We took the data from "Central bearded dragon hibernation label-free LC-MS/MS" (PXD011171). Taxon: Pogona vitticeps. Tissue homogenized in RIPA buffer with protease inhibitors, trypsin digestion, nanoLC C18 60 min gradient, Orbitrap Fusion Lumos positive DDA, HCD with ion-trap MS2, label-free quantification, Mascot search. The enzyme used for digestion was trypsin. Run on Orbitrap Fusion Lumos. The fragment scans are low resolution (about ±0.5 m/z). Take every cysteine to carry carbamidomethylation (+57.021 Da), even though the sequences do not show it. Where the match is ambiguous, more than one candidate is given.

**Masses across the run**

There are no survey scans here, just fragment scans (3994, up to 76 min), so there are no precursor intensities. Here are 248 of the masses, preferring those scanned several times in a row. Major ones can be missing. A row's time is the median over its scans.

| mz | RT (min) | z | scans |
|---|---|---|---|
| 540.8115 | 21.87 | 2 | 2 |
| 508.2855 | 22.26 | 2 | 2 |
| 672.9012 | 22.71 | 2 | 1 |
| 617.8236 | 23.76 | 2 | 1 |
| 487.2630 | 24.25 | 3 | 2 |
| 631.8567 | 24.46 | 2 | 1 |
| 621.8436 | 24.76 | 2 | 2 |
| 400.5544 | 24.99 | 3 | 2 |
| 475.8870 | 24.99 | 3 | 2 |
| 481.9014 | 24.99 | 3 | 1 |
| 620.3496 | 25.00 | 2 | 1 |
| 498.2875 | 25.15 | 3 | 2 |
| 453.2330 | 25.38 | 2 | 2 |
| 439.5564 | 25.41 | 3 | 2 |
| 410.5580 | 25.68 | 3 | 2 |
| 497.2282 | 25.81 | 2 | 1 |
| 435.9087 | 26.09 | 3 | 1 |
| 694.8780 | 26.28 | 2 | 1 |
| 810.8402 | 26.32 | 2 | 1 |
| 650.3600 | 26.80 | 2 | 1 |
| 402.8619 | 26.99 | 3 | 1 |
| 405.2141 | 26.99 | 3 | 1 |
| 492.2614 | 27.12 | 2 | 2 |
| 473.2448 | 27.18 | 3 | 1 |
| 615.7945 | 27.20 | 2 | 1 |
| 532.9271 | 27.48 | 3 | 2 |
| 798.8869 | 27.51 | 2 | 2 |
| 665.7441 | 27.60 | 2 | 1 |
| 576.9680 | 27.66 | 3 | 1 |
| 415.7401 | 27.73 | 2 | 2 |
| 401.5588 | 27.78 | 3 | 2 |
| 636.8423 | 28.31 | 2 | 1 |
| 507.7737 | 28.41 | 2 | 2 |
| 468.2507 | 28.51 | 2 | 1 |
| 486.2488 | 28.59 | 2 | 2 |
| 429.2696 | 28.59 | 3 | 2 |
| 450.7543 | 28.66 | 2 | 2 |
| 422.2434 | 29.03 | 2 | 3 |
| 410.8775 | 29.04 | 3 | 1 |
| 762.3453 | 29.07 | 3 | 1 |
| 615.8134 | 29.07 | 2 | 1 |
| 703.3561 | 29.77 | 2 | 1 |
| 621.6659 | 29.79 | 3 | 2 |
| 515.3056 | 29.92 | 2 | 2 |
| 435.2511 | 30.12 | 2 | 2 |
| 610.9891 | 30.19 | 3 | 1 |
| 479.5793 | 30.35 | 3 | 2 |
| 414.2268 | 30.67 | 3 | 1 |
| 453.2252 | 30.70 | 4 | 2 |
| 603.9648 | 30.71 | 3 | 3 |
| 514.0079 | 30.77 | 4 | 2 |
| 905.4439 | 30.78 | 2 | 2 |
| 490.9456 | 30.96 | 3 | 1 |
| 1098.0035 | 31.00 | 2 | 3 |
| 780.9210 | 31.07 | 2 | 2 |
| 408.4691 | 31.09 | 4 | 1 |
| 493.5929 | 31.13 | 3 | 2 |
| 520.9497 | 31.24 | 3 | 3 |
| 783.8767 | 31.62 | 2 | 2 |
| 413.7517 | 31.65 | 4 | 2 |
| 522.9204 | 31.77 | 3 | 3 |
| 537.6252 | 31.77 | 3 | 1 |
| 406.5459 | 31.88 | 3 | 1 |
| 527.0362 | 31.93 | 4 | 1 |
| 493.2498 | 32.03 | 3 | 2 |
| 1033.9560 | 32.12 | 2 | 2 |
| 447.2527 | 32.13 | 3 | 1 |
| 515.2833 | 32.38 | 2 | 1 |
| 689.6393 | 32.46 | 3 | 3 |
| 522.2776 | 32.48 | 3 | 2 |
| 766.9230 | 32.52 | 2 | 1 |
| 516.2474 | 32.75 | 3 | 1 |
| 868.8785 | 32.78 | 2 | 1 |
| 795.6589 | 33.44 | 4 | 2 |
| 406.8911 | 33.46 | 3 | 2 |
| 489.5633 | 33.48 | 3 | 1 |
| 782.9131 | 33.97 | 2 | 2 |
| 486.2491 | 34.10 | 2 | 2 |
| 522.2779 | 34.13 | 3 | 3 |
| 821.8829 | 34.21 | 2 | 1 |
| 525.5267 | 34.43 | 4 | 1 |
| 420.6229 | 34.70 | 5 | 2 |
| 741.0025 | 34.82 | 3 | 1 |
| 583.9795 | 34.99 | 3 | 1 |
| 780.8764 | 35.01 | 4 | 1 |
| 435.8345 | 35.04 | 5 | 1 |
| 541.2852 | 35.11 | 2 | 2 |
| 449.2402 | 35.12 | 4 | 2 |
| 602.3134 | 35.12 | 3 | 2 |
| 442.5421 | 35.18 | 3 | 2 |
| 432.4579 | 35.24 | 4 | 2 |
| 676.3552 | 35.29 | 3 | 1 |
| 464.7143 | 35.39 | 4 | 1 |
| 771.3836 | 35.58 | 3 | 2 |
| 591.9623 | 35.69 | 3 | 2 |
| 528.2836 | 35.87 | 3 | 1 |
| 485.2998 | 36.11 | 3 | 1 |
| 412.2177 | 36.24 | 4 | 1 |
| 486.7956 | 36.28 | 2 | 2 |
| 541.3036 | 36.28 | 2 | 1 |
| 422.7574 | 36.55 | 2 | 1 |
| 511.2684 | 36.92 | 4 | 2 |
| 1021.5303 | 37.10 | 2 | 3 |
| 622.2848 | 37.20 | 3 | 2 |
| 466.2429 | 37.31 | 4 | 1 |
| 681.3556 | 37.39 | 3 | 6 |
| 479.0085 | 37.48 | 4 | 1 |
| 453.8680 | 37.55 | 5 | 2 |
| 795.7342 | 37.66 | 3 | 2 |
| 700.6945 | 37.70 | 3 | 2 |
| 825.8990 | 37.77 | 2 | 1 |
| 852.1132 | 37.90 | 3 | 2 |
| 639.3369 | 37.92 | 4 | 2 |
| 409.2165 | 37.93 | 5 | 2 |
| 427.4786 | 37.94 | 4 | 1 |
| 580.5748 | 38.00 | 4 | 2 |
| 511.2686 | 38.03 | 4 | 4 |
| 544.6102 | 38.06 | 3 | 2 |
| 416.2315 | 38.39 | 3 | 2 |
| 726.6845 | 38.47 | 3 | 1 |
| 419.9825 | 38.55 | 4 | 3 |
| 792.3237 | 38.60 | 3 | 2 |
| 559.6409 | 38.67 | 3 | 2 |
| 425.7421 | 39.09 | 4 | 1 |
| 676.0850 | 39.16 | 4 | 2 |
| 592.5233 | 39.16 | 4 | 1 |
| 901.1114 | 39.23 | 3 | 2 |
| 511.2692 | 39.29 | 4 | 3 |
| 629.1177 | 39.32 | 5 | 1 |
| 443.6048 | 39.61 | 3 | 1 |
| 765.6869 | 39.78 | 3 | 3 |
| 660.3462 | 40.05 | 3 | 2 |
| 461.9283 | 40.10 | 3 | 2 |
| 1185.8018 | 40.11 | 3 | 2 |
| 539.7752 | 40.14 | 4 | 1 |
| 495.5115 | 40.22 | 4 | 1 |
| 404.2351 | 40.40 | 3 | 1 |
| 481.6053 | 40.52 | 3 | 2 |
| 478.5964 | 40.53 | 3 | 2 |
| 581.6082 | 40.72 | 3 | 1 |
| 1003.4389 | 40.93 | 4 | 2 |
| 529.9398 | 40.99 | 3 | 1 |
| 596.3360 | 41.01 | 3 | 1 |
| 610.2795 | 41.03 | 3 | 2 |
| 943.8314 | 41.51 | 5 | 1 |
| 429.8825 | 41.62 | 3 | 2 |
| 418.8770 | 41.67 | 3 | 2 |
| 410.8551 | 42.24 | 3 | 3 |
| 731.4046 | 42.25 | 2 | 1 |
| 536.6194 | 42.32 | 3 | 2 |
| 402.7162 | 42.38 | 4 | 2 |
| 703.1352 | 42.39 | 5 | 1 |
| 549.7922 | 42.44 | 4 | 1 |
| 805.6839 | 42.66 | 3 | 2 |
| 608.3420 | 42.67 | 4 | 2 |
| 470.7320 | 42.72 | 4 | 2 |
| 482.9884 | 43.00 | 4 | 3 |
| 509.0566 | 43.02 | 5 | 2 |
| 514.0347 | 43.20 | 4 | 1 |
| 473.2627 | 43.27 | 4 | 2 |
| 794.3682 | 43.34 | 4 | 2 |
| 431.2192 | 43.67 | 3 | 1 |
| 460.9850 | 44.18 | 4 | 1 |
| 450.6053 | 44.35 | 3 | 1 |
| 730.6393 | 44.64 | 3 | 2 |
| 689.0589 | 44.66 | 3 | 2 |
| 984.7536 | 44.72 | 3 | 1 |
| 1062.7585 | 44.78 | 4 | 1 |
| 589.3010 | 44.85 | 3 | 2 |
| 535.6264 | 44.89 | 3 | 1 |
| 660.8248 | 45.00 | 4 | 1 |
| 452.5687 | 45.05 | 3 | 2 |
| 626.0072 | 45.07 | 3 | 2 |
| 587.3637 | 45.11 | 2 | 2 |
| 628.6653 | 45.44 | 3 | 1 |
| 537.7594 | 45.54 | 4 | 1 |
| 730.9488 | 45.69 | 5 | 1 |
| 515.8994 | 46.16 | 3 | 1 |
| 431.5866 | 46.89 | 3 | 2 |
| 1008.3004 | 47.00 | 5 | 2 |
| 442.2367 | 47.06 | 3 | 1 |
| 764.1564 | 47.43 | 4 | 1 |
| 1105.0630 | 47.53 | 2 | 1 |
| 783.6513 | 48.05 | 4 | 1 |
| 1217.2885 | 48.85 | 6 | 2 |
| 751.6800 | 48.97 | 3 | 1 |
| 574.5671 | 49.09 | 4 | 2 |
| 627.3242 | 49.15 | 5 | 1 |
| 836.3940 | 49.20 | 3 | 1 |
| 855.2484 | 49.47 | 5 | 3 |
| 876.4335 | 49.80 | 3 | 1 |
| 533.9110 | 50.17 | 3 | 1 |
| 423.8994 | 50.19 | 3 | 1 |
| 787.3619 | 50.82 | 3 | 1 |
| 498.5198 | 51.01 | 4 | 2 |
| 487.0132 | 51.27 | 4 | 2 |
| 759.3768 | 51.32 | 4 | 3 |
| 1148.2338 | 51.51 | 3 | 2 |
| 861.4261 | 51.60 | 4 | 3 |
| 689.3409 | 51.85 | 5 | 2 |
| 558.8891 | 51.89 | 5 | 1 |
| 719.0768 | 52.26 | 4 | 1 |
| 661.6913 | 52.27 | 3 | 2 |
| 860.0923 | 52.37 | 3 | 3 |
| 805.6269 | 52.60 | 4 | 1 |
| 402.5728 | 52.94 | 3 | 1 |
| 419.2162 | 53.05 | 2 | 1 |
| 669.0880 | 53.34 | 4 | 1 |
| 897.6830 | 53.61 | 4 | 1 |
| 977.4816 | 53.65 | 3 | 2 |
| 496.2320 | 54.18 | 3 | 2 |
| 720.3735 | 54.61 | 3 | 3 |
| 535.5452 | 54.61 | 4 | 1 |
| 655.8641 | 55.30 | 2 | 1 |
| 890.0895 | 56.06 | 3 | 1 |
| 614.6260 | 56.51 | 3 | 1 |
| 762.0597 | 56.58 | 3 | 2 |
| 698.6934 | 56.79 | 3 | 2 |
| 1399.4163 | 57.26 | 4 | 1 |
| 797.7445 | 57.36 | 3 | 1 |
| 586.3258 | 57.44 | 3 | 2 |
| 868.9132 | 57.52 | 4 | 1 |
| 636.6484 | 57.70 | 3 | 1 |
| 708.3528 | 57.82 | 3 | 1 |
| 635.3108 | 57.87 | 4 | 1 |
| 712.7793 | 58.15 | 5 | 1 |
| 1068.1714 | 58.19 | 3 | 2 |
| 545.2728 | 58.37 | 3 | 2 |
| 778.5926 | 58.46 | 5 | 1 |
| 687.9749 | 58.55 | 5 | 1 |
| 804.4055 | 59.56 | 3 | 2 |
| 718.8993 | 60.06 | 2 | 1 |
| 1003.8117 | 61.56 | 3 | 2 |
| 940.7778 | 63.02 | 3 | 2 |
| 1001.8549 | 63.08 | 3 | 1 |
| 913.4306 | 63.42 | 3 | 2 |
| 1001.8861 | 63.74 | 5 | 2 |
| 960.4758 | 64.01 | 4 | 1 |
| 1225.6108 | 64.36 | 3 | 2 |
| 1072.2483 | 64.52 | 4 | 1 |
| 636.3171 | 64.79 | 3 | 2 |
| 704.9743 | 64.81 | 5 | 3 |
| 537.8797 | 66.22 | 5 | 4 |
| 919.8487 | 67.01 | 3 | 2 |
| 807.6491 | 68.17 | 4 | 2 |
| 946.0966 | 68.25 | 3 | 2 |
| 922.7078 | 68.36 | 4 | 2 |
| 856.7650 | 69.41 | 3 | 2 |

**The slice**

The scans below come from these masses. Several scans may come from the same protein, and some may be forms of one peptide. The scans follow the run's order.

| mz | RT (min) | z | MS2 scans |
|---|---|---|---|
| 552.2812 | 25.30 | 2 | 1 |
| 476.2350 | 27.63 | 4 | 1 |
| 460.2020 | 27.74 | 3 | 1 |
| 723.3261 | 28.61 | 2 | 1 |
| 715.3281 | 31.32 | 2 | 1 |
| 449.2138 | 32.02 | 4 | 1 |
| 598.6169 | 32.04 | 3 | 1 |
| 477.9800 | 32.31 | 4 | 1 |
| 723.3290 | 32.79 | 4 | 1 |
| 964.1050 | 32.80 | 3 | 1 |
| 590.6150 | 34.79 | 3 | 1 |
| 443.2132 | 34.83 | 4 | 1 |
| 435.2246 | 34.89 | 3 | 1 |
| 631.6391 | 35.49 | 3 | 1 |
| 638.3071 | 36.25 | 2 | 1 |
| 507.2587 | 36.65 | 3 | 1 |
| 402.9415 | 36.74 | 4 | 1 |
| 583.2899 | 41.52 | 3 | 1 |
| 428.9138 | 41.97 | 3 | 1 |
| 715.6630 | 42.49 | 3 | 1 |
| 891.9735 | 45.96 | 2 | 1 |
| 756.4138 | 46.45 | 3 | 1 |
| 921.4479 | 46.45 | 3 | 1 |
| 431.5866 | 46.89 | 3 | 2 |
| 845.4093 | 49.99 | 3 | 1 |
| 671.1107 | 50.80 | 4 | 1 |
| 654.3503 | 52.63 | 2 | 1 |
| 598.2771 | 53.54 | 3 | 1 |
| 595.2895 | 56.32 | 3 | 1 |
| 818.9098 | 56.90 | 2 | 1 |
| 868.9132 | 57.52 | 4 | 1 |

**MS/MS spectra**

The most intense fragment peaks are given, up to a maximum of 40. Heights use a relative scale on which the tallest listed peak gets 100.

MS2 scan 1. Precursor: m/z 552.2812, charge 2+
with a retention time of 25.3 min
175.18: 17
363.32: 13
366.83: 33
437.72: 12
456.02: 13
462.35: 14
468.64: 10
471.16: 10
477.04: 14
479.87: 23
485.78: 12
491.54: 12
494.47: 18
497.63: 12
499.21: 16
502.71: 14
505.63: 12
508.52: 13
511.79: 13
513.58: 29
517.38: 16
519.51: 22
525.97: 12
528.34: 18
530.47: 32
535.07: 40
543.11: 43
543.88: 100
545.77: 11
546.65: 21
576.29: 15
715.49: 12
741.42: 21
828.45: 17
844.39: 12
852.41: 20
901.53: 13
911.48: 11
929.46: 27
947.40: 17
Suggested sequence: AGNERNVSTR - 0.99
Protein: Fascin (FSCN1, A0ABM5F0S8)
Ions assigned:
mz,ion
543.11,precursor-H2O 2+
366.83,y6 2+
929.46,b9
741.42,b7
528.34,b5
828.45,b8
175.18,y1
576.29,y5
462.35,y4
363.32,y3
901.53,a9
911.48,b9-H2O

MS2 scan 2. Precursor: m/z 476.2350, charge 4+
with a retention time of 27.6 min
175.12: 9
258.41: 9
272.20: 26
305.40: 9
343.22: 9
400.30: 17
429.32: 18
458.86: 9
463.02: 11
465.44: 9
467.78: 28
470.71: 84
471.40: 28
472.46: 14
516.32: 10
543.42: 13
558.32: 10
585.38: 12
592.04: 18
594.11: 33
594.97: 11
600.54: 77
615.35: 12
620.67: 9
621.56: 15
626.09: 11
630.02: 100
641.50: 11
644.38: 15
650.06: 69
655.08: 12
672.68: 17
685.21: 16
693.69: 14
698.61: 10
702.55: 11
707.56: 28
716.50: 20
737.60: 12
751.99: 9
Suggested sequence: SRGQSQAEREGTGSAQPR - 0.99
Protein: Membrane-associated phosphatidylinositol transfer protein 1 isoform X1 (PITPNM1, A0ABM5F849)
Ions assigned:
mz,ion
630.02,y12 2+
594.11,b11 2+ or y11 2+
471.40,y4
707.56,b14-H2O 2+
272.20,y2
716.50,y7 or b14 2+
429.32,b4
400.30,y3
644.38,b6 or b12 2+
737.60,y14 2+
615.35,y6
516.32,b5
558.32,y5
751.99,b15 2+
175.12,y1

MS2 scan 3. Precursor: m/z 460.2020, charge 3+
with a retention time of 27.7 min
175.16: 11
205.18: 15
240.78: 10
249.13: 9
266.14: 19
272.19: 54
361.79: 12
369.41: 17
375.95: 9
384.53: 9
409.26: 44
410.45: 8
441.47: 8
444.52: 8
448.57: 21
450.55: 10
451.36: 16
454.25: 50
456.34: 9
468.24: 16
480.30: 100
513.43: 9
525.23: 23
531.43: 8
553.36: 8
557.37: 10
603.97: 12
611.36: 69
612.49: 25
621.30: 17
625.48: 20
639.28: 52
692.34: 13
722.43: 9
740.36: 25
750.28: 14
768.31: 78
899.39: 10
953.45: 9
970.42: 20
Suggested sequence: HQSDGNEMAHPR - 0.99
Protein: Signal-induced proliferation-associated 1-like protein 1 (SIPA1L1, A0A6J0TD81)
Ions assigned:
mz,ion
480.30,y4
768.31,b7
611.36,y5
272.19,y2
639.28,b6
454.25,precursor-H2O 3+
409.26,y3
612.49,y5 isotope
740.36,y6
525.23,b5
970.42,b9
266.14,b2
621.30,y11 2+ or b6-H2O
468.24,b4
205.18,y3 2+
750.28,b7-H2O
361.79,y6-H2O 2+
175.16,y1
899.39,b8
557.37,y10 2+
240.78,y4 2+
450.55,b8 2+
249.13,b2-NH3
456.34,y8 2+
410.45,y3 isotope

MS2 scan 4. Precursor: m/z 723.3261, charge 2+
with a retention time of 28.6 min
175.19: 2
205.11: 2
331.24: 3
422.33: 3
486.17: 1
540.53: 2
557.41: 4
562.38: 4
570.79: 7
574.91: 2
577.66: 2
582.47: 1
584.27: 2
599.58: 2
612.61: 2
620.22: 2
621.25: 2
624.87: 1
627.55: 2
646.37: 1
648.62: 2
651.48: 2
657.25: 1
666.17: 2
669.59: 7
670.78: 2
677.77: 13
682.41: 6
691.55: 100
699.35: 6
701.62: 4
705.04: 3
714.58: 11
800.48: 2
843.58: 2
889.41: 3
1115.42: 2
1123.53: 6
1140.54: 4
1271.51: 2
Suggested sequence: M(+15.99)GTPGGEGGEPERR - 0.90
Protein: LIM and SH3 domain protein 1 (LASP1, A0A6J0TMZ9)
Ions assigned:
mz,ion
714.58,precursor-H2O 2+
570.79,y11 2+
1123.53,y11-NH3
557.41,y4
1140.54,y11
331.24,y2
889.41,b10
800.48,y7
1115.42,b12
205.11,b2
1271.51,b13
175.19,y1
646.37,b7

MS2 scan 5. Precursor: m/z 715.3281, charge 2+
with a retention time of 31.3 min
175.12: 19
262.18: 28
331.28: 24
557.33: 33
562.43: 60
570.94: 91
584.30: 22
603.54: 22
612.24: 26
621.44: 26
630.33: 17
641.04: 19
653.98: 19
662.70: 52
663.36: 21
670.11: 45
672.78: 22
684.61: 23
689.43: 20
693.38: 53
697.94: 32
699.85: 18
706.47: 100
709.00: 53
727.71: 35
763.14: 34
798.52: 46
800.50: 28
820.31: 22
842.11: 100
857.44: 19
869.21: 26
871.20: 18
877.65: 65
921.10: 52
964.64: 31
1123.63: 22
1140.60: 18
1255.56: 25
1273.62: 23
Compared with scan 4, the neutral mass is about 16.00 Da lighter. Recurring here: scan 4's y1, y2, y4, y7, y11 and y11 2+. Shifted by that mass: scan 4's b7 to 630.33, b13 to 1255.56.
Suggested sequence: MGTPGGEGGEPERR - 0.90
Protein: LIM and SH3 domain protein 1 (LASP1, A0A6J0TMZ9)
Ions assigned:
mz,ion
706.47,precursor-H2O 2+
570.94,y11 2+
557.33,y4
800.50,y7
262.18,a3
612.24,b7-H2O
621.44,y12 2+
1255.56,b13
331.28,y2
1123.63,y11-NH3
175.12,y1
641.04,y13-H2O 2+
1140.60,y11
630.33,b7

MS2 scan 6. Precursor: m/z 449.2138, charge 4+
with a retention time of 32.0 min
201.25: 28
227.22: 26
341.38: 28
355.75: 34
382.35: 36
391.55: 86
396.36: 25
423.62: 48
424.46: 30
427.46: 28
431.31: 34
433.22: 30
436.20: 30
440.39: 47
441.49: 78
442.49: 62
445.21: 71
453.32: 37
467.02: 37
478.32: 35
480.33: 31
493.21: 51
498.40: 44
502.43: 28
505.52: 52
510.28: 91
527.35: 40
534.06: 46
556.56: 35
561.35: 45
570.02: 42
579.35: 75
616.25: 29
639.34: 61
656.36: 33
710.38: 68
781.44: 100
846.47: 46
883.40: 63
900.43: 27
Suggested sequence: QRQGGEEDIAMTHGHK - 0.99
Protein: Septin (SEPT2, A0A6J0T064)
Ions assigned:
mz,ion
781.44,y7
579.35,y5
710.38,y6
505.52,y9 2+
570.02,y10 2+
527.35,b5
478.32,y4
656.36,b6
341.38,y3
900.43,b8
396.36,b3-NH3

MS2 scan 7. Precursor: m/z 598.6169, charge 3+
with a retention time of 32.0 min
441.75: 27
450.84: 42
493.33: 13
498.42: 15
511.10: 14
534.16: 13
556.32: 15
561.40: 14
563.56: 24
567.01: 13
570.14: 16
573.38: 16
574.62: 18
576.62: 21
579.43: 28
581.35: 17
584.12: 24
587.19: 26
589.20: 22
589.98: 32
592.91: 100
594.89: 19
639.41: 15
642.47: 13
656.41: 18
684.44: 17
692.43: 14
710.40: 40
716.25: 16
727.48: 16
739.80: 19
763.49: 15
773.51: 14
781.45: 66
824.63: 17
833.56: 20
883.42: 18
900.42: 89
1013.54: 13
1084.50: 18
The same neutral mass as scan 6, at another charge and at about the same time. Shared peaks include scan 6's b6, b8, y5, y6, y7 and y10 2+.
Suggested sequence: QRQGGEEDIAMTHGHK - 0.99
Protein: Septin (SEPT2, A0A6J0T064)
Ions assigned:
mz,ion
592.91,precursor-H2O 3+
900.42,b8
781.45,y7
450.84,b8 2+
710.40,y6
579.43,y5
441.75,b8-H2O 2+
833.56,y15 2+
1084.50,b10
656.41,b6
824.63,b15 2+ or y15-H2O 2+
570.14,y10 2+
727.48,b13 2+
556.32,y15 3+
692.43,y6-H2O
1013.54,b9

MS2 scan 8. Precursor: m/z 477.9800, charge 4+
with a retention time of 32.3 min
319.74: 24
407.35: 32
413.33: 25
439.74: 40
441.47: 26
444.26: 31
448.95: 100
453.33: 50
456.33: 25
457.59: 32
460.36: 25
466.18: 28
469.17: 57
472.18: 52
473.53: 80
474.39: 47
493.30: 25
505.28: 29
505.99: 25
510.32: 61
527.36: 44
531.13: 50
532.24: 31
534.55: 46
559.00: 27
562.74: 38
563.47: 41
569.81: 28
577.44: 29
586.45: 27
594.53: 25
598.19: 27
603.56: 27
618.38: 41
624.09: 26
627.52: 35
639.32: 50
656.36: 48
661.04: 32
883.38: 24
Against scan 7, the neutral mass is about 115.06 Da heavier. Shared peaks include that scan's b6. Moved by the same mass, divided by the ion's charge: that scan's y10 2+ to 627.52 (y11 2+ here), y15 3+ to 594.53 (y16 3+ here).
Suggested sequence: QRQGGEEDIAM(+15.99)THGHKV - 0.99
Protein: Septin (SEPT2, A0A6J0T064)
Ions assigned:
mz,ion
448.95,y8 2+
473.53,precursor-H2O 4+
656.36,b6
527.36,b5
562.74,y10 2+
627.52,y11 2+
505.28,y9 2+
577.44,y5
598.19,b16 3+
413.33,b3
594.53,y16 3+

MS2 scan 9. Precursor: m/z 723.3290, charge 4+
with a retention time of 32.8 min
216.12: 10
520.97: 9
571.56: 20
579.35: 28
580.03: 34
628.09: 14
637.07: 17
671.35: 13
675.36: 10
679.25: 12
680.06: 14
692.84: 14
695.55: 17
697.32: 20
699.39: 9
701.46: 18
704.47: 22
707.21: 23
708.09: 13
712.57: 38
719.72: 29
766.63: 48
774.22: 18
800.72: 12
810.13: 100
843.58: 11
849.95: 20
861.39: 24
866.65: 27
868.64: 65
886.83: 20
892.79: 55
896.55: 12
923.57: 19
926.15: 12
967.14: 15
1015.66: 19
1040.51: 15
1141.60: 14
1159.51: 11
Suggested sequence: SQQCRNSPSNLSSSSETGSGGSTYRQK - 0.99
Protein: Signal-induced proliferation-associated 1-like protein 1 (SIPA1L1, A0A6J0TD81)
Ions assigned:
mz,ion
810.13,y16 2+
892.79,y25 3+
766.63,y15 2+
580.03,b10 2+
866.65,y17 2+ or b16-H2O 2+
861.39,b7
849.95,y24 3+
923.57,y18 2+
1015.66,y20 2+
774.22,b6
695.55,y5
637.07,b11 2+
1040.51,y10
967.14,y19 2+
1141.60,y11
926.15,b17 2+
896.55,y8
679.25,y13 2+
1159.51,b10
216.12,b2
520.97,y10 2+

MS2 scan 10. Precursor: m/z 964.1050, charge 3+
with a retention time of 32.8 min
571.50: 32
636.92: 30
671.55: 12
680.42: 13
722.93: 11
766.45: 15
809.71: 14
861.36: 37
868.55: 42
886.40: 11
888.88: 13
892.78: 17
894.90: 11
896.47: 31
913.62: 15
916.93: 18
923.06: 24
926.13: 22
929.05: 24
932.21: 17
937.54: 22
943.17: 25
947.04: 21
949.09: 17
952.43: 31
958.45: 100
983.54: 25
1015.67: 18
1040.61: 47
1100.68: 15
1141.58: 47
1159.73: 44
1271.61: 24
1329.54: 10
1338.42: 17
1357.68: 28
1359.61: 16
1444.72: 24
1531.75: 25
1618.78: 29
Same neutral mass as scan 9, at another charge and at about the same time. The peaks in common include scan 9's b11 2+, b17 2+, y8, y10, y11, y15 2+, y20 2+ and y25 3+.
Suggested sequence: SQQCRNSPSNLSSSSETGSGGSTYRQK - 0.99
Protein: Signal-induced proliferation-associated 1-like protein 1 (SIPA1L1, A0A6J0TD81)
Ions assigned:
mz,ion
1040.61,y10
1141.58,y11
1159.73,b10
861.36,b7
571.50,y11 2+
896.47,y8
636.92,b11 2+
1618.78,y16
1357.68,y13
1531.75,y15
983.54,y9
1444.72,y14
926.13,b17 2+
916.93,b17-H2O 2+
1015.67,y20 2+
892.78,y25 3+
1338.42,y25 2+
1359.61,b12
766.45,y15 2+
680.42,b12 2+
722.93,y14 2+

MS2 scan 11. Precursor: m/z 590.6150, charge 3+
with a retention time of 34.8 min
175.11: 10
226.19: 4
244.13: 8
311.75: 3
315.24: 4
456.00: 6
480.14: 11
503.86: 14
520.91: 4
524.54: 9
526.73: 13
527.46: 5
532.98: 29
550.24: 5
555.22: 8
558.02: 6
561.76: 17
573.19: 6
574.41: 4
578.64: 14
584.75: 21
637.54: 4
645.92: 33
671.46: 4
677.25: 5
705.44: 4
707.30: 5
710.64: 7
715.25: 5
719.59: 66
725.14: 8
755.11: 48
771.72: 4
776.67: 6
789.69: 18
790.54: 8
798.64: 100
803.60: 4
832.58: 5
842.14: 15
Suggested sequence: SSSAFDQHHELARER - 0.99
Protein: Protein-serine/threonine kinase (BCKDK, A0ABM5EIM2)
Ions assigned:
mz,ion
798.64,y13 2+ or b14 2+
719.59,y11 2+
755.11,y12 2+
645.92,y10 2+
532.98,y13 3+ or b14 3+
584.75,precursor-H2O 3+
561.76,y14 3+
842.14,y14 2+
503.86,y12 3+
526.73,y13-H2O 3+ or b14-H2O 3+
480.14,b5
175.11,y1 or b2
524.54,y8 2+
244.13,b3-H2O
456.00,y7 2+

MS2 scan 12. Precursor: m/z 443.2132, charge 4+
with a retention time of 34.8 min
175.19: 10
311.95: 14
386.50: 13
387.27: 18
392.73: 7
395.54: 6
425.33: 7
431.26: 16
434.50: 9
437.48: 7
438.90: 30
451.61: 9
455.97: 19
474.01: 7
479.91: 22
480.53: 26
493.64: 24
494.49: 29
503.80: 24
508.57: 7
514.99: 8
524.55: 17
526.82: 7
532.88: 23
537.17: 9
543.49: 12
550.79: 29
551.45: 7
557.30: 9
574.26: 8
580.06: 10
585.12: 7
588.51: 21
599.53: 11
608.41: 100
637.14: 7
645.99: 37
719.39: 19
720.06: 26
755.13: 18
The same neutral mass as scan 11, at another charge and at about the same time. Recurring here: scan 11's y7 2+, y8 2+, y10 2+, y11 2+, y12 2+ and y12 3+.
Suggested sequence: SSSAFDQHHELARER - 0.99
Protein: Protein-serine/threonine kinase (BCKDK, A0ABM5EIM2)
Ions assigned:
mz,ion
645.99,y10 2+
438.90,precursor-H2O 4+
503.80,y12 3+
532.88,y13 3+ or b14 3+
588.51,y9 2+
719.39,y11 2+
455.97,y7 2+
755.13,y12 2+
524.55,y8 2+
175.19,y1 or b2
392.73,y9 3+

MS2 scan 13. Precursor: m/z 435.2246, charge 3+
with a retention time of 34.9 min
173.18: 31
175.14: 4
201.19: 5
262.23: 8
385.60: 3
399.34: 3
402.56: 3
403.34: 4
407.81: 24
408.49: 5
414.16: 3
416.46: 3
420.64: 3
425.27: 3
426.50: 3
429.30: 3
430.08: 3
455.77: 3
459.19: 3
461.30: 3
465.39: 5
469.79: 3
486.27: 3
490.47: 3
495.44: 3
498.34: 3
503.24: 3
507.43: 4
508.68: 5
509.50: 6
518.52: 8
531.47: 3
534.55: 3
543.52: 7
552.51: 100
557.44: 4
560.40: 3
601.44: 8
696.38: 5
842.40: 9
Suggested sequence: SISSDGRPLESR - 0.99
Protein: Signal-induced proliferation-associated 1-like protein 1 (SIPA1L1, A0A6J0TD81)
Ions assigned:
mz,ion
552.51,y10 2+
173.18,a2
407.81,y7 2+
601.44,y5
262.23,y2
201.19,b2
465.39,y8 2+
175.14,y1
490.47,b5

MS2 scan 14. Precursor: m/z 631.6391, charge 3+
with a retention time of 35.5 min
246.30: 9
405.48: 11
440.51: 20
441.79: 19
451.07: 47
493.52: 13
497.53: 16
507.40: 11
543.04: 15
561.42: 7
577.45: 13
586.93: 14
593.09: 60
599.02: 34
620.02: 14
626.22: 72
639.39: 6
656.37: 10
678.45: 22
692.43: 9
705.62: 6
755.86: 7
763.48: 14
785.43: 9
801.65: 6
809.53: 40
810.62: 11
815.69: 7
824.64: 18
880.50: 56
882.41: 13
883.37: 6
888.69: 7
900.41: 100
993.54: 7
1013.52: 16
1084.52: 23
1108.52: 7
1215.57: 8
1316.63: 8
Against scan 8, the neutral mass is about 16.00 Da lighter. Recurring here: that scan's b6 and y5. Moved by the same mass, divided by the ion's charge: scan 8's b16 3+ to 593.09, y9 2+ to 497.53.
Suggested sequence: QRQGGEEDIAMTHGHKV - 0.99
Protein: Septin (SEPT2, A0A6J0T064)
Ions assigned:
mz,ion
900.41,b8
593.09,b16 3+
880.50,y8
451.07,b8 2+
809.53,y7
1084.52,b10
678.45,y6
441.79,b8-H2O 2+
824.64,b15 2+
1013.52,b9
497.53,y9 2+
543.04,b10 2+
882.41,b8-H2O
577.45,y5
405.48,y7 2+
507.40,b9 2+
810.62,y7 isotope
656.37,b6
785.43,b7
246.30,y2
1215.57,b11
1316.63,b12
755.86,b14 2+
993.54,y9
888.69,b16 2+
1108.52,y10
639.39,b6-NH3

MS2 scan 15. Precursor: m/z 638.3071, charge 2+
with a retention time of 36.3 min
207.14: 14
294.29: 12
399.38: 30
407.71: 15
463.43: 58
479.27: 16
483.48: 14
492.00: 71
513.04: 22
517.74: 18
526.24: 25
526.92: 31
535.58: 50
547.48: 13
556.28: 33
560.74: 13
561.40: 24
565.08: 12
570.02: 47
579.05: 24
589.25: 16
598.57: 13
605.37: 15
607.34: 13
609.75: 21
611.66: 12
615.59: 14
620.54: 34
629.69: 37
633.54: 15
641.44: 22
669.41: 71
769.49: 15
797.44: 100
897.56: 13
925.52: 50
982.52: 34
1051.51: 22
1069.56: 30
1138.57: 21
Suggested sequence: HRDFIQQGSST - 0.99
Protein: Phosphopantothenate--cysteine ligase isoform X1 (PPCS, A0A6J0SSV6)
Ions assigned:
mz,ion
797.44,b6
669.41,b5
492.00,b8 2+
463.43,b7 2+
535.58,b9 2+
925.52,b7
570.02,y10 2+
629.69,precursor-H2O 2+
982.52,y9
556.28,b4
1069.56,b9
399.38,b6 2+
579.05,b10 2+
1051.51,b9-H2O
1138.57,y10
479.27,y5
589.25,y6-H2O
769.49,a6
207.14,y2
607.34,y6
294.29,b2 or y3

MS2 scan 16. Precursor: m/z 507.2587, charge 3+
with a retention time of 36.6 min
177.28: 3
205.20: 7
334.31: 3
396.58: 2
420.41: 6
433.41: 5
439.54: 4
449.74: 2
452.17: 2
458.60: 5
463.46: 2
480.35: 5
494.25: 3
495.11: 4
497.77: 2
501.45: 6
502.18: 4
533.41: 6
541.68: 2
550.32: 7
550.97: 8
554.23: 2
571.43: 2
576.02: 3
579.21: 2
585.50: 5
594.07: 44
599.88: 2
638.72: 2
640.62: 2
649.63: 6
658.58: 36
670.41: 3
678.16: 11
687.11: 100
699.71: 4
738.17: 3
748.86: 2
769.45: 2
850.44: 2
Suggested sequence: FGESSSRVHLSSAR - 0.99
Protein: Neurofilament light polypeptide (NEFL, A0ABM5EP57)
Ions assigned:
mz,ion
687.11,y13 2+
594.07,y11 2+
658.58,y12 2+
678.16,y13-H2O 2+
550.97,b10 2+
205.20,b2
420.41,y4
533.41,y5
670.41,y6
177.28,a2
494.25,b9 2+
334.31,b3
769.45,y7
850.44,b8

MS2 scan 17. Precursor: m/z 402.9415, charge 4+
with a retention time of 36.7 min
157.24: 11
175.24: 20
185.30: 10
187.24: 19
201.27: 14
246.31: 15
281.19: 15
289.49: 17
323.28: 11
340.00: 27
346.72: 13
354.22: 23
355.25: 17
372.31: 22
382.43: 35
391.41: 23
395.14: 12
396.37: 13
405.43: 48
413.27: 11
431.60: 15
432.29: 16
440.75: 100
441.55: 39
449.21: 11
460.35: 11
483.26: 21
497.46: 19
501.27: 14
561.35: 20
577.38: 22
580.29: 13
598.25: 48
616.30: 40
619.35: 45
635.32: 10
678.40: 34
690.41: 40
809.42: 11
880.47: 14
Compared with scan 14, the neutral mass is about 284.16 Da lighter. The peaks in common include that scan's y2, y5, y6, y7, y7 2+, y8 and y9 2+. Moved by the same mass: that scan's b6 to 372.31 (b4 here), b7 to 501.27 (b5 here), b8 to 616.30 (b6 here).
Suggested sequence: QGGEEDIAMTHGHKV - 0.99
Protein: Septin (SEPT2, A0A6J0T064)
Ions assigned:
mz,ion
440.75,y8 2+
405.43,y7 2+
598.25,b6-H2O
619.35,y11 2+
616.30,b6
678.40,y6
340.00,y6 2+
354.22,b4-H2O
372.31,b4
577.38,y5
483.26,b5-H2O
497.46,y9 2+
289.49,y5 2+
246.31,y2
501.27,b5
880.47,y8
809.42,y7

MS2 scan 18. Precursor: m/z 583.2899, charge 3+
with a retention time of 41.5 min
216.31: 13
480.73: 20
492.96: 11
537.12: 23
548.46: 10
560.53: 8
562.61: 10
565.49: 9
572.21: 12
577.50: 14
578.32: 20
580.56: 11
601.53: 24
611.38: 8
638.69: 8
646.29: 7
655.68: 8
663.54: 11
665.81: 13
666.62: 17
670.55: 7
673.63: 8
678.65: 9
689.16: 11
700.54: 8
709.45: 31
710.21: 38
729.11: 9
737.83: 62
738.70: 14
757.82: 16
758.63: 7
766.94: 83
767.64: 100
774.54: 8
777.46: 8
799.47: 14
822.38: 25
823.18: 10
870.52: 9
Suggested sequence: SQDSEEISVTGGGGLRR - 0.90
Protein: Protein piccolo isoform X3 (PCLO, A0ABM5GGW9)
Ions assigned:
mz,ion
766.94,y15 2+
709.45,y14 2+ or b15 2+
601.53,y12 2+
537.12,y11 2+
480.73,y10 2+
577.50,precursor-H2O 3+
665.81,y13 2+
700.54,b15-H2O 2+ or y14-H2O 2+

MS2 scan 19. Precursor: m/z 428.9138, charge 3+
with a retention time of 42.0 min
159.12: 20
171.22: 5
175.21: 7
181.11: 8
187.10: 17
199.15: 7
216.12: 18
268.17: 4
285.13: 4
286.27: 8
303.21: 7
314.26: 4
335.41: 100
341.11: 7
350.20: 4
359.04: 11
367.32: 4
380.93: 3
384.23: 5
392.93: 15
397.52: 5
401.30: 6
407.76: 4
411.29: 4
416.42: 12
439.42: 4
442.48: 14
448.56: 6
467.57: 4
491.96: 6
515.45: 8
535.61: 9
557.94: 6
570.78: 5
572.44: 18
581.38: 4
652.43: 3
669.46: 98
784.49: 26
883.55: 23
Suggested sequence: SQSVVDPGVLKR - 0.99
Protein: Clavesin-2 (CLVS2, A0A6J0TUJ8)
Ions assigned:
mz,ion
335.41,y6 2+
669.46,y6
784.49,y7
883.55,y8
572.44,y5
216.12,b2
392.93,y7 2+
442.48,y8 2+
416.42,y3
535.61,y10 2+
515.45,y4
199.15,b2-NH3
175.21,y1
285.13,b3-H2O
652.43,y6-NH3

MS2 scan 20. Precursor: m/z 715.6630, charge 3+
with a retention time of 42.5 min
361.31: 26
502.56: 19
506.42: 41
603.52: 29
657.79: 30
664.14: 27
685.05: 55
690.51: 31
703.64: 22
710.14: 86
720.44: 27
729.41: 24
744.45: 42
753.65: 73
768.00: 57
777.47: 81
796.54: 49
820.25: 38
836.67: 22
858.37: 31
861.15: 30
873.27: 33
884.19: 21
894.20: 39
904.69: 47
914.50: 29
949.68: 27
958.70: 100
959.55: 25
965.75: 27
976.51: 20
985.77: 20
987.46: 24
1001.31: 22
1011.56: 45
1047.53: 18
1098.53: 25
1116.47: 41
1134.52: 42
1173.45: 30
Suggested sequence: SSYSSQHGAAASPHSLSEWR - 0.99
Protein: Membrane-associated phosphatidylinositol transfer protein 1 isoform X1 (PITPNM1, A0ABM5F849)
Ions assigned:
mz,ion
777.47,y6
753.65,y14 2+
685.05,y13 2+ or b14 2+
904.69,y17 2+
1011.56,y8
1134.52,b12
506.42,y8 2+
690.51,y5
657.79,y18 3+ or b19 3+
861.15,y16 2+
914.50,y7
603.52,y17 3+
361.31,y2
1098.53,y9
884.19,b18-H2O 2+
985.77,b19 2+ or y18 2+
976.51,b10
1047.53,b11

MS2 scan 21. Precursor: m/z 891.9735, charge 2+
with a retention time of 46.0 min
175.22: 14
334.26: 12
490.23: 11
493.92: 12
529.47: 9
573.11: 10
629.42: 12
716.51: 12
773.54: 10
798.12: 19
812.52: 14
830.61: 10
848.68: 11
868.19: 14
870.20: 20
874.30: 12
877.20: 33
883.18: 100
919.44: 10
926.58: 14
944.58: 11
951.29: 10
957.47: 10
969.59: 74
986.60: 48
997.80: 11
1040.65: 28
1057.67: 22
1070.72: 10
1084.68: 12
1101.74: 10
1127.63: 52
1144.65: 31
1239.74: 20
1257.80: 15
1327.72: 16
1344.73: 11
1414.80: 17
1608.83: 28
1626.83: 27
Suggested sequence: STYSSLSAPVSSVSVRR - 0.99
Protein: Neurofilament light polypeptide (NEFL, A0ABM5EP57)
Ions assigned:
mz,ion
883.18,precursor-H2O 2+
969.59,y9-NH3
1127.63,y11-NH3
986.60,y9
1144.65,y11
1040.65,y10-NH3
1608.83,b16
1057.67,y10
1239.74,y12-H2O
798.12,y15 2+
1414.80,y14-NH3
1327.72,y13-NH3
1257.80,y12
175.22,y1
493.92,y9 2+
716.51,y14 2+
334.26,b3-H2O
629.42,y12 2+
1344.73,y13
848.68,y16 2+
773.54,y7-NH3
573.11,y11 2+
529.47,y10 2+

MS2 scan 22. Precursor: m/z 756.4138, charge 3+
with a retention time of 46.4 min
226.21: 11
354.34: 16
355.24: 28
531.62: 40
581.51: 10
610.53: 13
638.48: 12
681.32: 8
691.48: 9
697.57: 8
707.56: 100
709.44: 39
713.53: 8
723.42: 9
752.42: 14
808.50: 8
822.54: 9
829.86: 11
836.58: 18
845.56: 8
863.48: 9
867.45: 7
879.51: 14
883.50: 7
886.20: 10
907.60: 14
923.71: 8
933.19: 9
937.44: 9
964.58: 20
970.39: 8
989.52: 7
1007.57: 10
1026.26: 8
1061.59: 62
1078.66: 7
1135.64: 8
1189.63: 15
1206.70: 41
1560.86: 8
Suggested sequence: AQQGLPKGNLAGAPGAEPPPLQR - 0.99
Protein: Protein piccolo isoform X3 (PCLO, A0ABM5GGW9)
Ions assigned:
mz,ion
707.56,y6
1061.59,y10
1206.70,b13
531.62,y10 2+ or b11-NH3 2+
964.58,y9
836.58,y7
354.34,y6 2+
1189.63,y12
907.60,y8
752.42,a8
610.53,y5
829.86,b18 2+
1007.57,b10
723.42,b7
933.19,y19-H2O 2+
1560.86,b17
681.32,b15 2+
970.39,y20 2+
1135.64,b12
1078.66,b11
989.52,b10-H2O

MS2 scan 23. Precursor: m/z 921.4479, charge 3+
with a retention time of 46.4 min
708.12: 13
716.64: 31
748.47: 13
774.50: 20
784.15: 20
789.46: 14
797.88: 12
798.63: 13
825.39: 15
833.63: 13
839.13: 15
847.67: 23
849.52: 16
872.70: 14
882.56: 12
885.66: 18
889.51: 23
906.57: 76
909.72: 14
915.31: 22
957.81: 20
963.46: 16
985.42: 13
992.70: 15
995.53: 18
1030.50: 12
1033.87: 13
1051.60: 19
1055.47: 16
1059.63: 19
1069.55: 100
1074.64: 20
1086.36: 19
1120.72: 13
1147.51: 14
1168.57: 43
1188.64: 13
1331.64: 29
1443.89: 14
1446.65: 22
Suggested sequence: KAGKEFIDGQNQDYVYGTNESLGTK - 0.99
Protein: Reticulon (RTN3, A0ABM5F440)
Ions assigned:
mz,ion
1069.55,y10
906.57,y9
1168.57,y11
716.64,b13 2+
1331.64,y12
889.51,b8
847.67,b15 2+
1446.65,y13
957.81,b17 2+
1074.64,b10
774.50,b7
1051.60,y19 2+ or y10-H2O
849.52,y8
748.47,y7
1188.64,b11
1120.72,b20-H2O 2+
797.88,b14 2+

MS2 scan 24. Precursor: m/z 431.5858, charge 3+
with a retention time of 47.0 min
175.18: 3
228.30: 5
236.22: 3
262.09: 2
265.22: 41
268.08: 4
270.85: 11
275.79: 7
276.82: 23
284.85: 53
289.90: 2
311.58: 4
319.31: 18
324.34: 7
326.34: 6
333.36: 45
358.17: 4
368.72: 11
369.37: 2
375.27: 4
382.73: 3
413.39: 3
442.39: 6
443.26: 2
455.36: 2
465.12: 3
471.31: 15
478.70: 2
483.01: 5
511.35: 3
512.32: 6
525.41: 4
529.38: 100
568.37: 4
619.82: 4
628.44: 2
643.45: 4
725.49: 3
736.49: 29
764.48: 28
Suggested sequence: SGGRIPPVPGLSR - 0.99
Protein: Reticulon (RTN3, A0ABM5F440)
Ions assigned:
mz,ion
529.38,y5
284.85,b6 2+
333.36,b7 2+
265.22,y5 2+
736.49,a8
764.48,b8
471.31,b5
512.32,y5-NH3
568.37,b6
375.27,y3
358.17,b4
725.49,y7
236.22,b5 2+
175.18,y1
382.73,b8 2+
511.35,y5-H2O
628.44,y6
262.09,y2

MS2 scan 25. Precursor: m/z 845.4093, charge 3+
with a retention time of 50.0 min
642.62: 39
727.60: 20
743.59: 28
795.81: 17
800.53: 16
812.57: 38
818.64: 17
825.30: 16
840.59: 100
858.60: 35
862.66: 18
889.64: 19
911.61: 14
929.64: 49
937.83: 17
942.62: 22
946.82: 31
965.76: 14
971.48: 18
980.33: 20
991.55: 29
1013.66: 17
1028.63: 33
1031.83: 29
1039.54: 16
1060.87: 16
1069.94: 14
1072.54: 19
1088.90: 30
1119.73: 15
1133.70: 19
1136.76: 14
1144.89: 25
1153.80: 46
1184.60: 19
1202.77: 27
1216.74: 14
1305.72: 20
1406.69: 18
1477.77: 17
Suggested sequence: RLNDNGGLPPVTVETEENHESNL - 0.90
Protein: Neuronal-specific septin-3 isoform X1 (SEPTIN3, A0ABM5GF35)
Ions assigned:
mz,ion
840.59,b8
1072.54,y9
1133.70,b11
1184.60,y10-NH3
971.48,y8
911.61,b17 2+
1216.74,b12-H2O

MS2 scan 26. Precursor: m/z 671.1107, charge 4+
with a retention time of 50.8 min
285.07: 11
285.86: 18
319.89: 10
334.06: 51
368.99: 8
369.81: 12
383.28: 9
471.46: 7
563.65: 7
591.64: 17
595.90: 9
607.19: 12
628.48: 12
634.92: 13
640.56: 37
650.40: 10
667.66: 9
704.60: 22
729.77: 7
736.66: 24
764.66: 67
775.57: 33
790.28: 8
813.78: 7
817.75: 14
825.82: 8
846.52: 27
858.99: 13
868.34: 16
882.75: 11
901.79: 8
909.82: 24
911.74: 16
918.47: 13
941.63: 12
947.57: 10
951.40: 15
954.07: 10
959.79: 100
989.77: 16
Compared with scan 24, the neutral mass is about 1388.68 Da heavier. Recurring here: scan 24's b5, b6 2+ and b8. Shifted by that mass, divided by the ion's charge: scan 24's y5 2+ to 959.79 (y19 2+ here).
Suggested sequence: SGGRIPPVPGLSRQSSGTTAALEEVSK - 0.99
Protein: Reticulon (RTN3, A0ABM5F440)
Ions assigned:
mz,ion
959.79,y19 2+
764.66,b8
640.56,y13 2+
775.57,y7
846.52,y8
909.82,b19-H2O 2+
736.66,b15-H2O 2+ or a8
704.60,y6 or y14 2+
591.64,y5
989.77,b21 2+
868.34,b18 2+
817.75,b17 2+
918.47,b19 2+ or b10
882.75,y17 2+
285.07,b6 2+
947.57,y9
954.07,b20 2+
901.79,b10-NH3
471.46,b5

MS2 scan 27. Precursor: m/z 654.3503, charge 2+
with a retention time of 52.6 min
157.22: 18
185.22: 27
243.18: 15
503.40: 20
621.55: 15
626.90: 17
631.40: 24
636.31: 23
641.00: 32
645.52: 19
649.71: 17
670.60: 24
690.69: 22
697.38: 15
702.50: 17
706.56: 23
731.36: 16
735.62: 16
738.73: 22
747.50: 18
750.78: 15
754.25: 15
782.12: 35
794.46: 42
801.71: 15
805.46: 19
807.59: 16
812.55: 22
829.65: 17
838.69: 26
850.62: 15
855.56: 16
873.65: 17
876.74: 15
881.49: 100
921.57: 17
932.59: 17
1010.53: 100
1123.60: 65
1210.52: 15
Suggested sequence: ALLESYQNLTR - 0.99
Protein: Abl interactor 1 isoform X9 (ABI1, A0ABM5GNA0)
Ions assigned:
mz,ion
881.49,y7
1010.53,y8
1123.60,y9
794.46,y6
185.22,b2
631.40,y5
503.40,y4
805.46,b7
645.52,precursor-H2O 2+
157.22,a2 or y1-H2O

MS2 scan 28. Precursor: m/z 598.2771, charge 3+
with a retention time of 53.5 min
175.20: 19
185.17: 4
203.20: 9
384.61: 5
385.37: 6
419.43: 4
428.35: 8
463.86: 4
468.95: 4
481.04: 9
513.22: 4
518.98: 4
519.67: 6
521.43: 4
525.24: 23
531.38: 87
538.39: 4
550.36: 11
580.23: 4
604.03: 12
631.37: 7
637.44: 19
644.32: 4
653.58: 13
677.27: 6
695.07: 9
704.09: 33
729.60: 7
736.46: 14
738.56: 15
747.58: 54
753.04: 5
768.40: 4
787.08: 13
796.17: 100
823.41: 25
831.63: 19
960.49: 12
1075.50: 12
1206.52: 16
Suggested sequence: unidentified

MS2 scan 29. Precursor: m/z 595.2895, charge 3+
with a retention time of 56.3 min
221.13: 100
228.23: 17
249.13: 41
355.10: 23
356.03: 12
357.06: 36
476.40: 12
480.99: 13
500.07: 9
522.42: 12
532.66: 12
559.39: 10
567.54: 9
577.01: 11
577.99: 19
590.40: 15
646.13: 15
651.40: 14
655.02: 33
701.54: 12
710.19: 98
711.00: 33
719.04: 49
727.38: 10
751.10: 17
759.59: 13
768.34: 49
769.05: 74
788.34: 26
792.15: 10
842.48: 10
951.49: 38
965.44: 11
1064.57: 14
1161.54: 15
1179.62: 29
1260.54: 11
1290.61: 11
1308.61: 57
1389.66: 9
Suggested sequence: TFVQEDIYHEFVEK - 0.99
Protein: Aldehyde dehydrogenase, mitochondrial (ALDH2, A0ABM5F359)
Ions assigned:
mz,ion
221.13,a2
1308.61,y10
768.34,y12 2+
719.04,y11 2+
249.13,b2
951.49,y7
655.02,y10 2+
1179.62,y9
788.34,y6
590.40,y9 2+
1161.54,y9-H2O
1064.57,y8
651.40,y5
759.59,y12-H2O 2+
522.42,y4
532.66,y8 2+
476.40,y7 2+ or b4
1290.61,y10-H2O
567.54,b9 2+

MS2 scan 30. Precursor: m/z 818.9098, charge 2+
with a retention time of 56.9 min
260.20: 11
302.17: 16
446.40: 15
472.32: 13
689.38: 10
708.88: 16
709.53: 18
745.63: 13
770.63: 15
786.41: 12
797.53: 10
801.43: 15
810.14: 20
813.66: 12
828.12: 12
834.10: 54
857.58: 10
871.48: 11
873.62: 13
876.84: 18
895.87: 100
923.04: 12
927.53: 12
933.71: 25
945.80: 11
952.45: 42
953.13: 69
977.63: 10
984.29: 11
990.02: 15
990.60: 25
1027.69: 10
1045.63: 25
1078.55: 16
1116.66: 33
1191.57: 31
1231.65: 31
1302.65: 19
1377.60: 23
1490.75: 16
Suggested sequence: GYNADAGDKWIWLK - 0.99
Protein: NADH dehydrogenase [ubiquinone] 1 alpha subcomplex subunit 10, mitochondrial (NDUFA10, A0ABM5EQ19)
Ions assigned:
mz,ion
1116.66,y9
1191.57,b11
1231.65,y10
1045.63,y8
1377.60,b12
810.14,precursor-H2O 2+
1302.65,y11
1078.55,b10
1490.75,b13
708.88,y12 2+
446.40,y3
873.62,y6
260.20,y2
1027.69,y8-H2O
689.38,b12 2+

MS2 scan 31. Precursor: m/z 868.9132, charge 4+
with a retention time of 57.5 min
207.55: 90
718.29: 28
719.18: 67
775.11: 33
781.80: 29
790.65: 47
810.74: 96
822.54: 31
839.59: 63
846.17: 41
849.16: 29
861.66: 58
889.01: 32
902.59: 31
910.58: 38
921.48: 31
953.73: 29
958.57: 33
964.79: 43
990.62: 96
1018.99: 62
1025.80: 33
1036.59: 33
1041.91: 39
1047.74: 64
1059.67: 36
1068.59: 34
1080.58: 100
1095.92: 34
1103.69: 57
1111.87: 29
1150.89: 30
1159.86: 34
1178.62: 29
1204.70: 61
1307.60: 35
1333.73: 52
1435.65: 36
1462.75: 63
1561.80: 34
Suggested sequence: SFPSYYSSHVQEEQIEVEETIEASKVEEAK - 0.99
Protein: Neurofilament light polypeptide (NEFL, A0ABM5EP57)
Ions assigned:
mz,ion
1080.58,y28 3+
990.62,y9
1462.75,y13
1018.99,y26 3+
1204.70,y11
861.66,y8
1103.69,y10
1333.73,y12
790.65,y7
964.79,y25 3+
846.17,y15 2+
1159.86,y20 2+
1561.80,y14
1095.92,y19 2+
902.59,y16 2+
781.80,y14 2+

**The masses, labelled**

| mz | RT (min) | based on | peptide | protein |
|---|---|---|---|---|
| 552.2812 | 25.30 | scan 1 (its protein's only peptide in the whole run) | AGNERNVSTR | FSCN1 (rests on one peptide) |
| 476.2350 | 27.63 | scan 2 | SRGQSQAEREGTGSAQPR | PITPNM1 |
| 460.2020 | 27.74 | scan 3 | HQSDGNEMAHPR | SIPA1L1 |
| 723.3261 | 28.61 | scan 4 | M(+15.99)GTPGGEGGEPERR | LASP1 |
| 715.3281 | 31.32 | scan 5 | MGTPGGEGGEPERR | LASP1 |
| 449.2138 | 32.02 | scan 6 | QRQGGEEDIAMTHGHK | SEPT2 |
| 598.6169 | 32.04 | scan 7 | QRQGGEEDIAMTHGHK | SEPT2 |
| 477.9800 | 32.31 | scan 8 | QRQGGEEDIAM(+15.99)THGHKV | SEPT2 |
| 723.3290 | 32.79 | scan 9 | SQQCRNSPSNLSSSSETGSGGSTYRQK | SIPA1L1 |
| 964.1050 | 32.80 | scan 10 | SQQCRNSPSNLSSSSETGSGGSTYRQK | SIPA1L1 |
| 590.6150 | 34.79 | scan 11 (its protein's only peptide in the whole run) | SSSAFDQHHELARER | BCKDK (rests on one peptide) |
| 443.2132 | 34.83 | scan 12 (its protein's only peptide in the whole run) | SSSAFDQHHELARER | BCKDK (rests on one peptide) |
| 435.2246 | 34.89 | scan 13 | SISSDGRPLESR | SIPA1L1 |
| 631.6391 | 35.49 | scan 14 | QRQGGEEDIAMTHGHKV | SEPT2 |
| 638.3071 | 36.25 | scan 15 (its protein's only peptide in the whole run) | HRDFIQQGSST | PPCS (rests on one peptide) |
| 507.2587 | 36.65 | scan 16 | FGESSSRVHLSSAR | NEFL |
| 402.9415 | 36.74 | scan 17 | QGGEEDIAMTHGHKV | SEPT2 |
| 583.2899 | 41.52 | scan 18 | SQDSEEISVTGGGGLRR | PCLO |
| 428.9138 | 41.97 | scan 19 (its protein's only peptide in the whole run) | SQSVVDPGVLKR | CLVS2 (rests on one peptide) |
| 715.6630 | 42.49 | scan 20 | SSYSSQHGAAASPHSLSEWR | PITPNM1 |
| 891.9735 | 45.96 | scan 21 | STYSSLSAPVSSVSVRR | NEFL |
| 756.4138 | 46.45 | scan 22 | AQQGLPKGNLAGAPGAEPPPLQR | PCLO |
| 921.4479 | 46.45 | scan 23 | KAGKEFIDGQNQDYVYGTNESLGTK | RTN3 |
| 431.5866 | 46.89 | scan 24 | SGGRIPPVPGLSR | RTN3 |
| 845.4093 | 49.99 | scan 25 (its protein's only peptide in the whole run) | RLNDNGGLPPVTVETEENHESNL | SEPTIN3 (rests on one peptide) |
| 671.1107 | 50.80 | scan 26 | SGGRIPPVPGLSRQSSGTTAALEEVSK | RTN3 |
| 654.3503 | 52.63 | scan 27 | ALLESYQNLTR | ABI1 |
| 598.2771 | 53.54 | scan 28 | unknown | - |
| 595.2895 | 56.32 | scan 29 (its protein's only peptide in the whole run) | TFVQEDIYHEFVEK | ALDH2 (rests on one peptide) |
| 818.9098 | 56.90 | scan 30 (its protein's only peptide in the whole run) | GYNADAGDKWIWLK | NDUFA10 (rests on one peptide) |
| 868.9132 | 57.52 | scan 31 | SFPSYYSSHVQEEQIEVEETIEASKVEEAK | NEFL |

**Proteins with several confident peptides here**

- Scans 2 and 20: 2 peptides of Membrane-associated phosphatidylinositol transfer protein 1 isoform X1 (PITPNM1, A0ABM5F849). These scans cover residues 330-349 and 1225-1242 of its 1256 residues.
- Scans 3, 9, 10 and 13: 3 peptides of Signal-induced proliferation-associated 1-like protein 1 (SIPA1L1, A0A6J0TD81). These scans cover residues 1111-1122, 1142-1168 and 1482-1493 of its 1771 residues.
- Scans 6, 7, 8, 14 and 17: 3 peptides of Septin (SEPT2, A0A6J0T064). These scans cover residues 347-363 of its 363 residues.
- Scans 16, 21 and 31: 3 peptides of Neurofilament light polypeptide (NEFL, A0ABM5EP57). These scans cover residues 17-30, 45-61 and 448-477 of its 588 residues.
- Scans 18 and 22: 2 peptides of Protein piccolo isoform X3 (PCLO, A0ABM5GGW9). These scans cover residues 71-93 and 1731-1747 of its 5299 residues.
- Scans 23, 24 and 26: 3 peptides of Reticulon (RTN3, A0ABM5F440). These scans cover residues 47-71 and 228-254 of its 871 residues.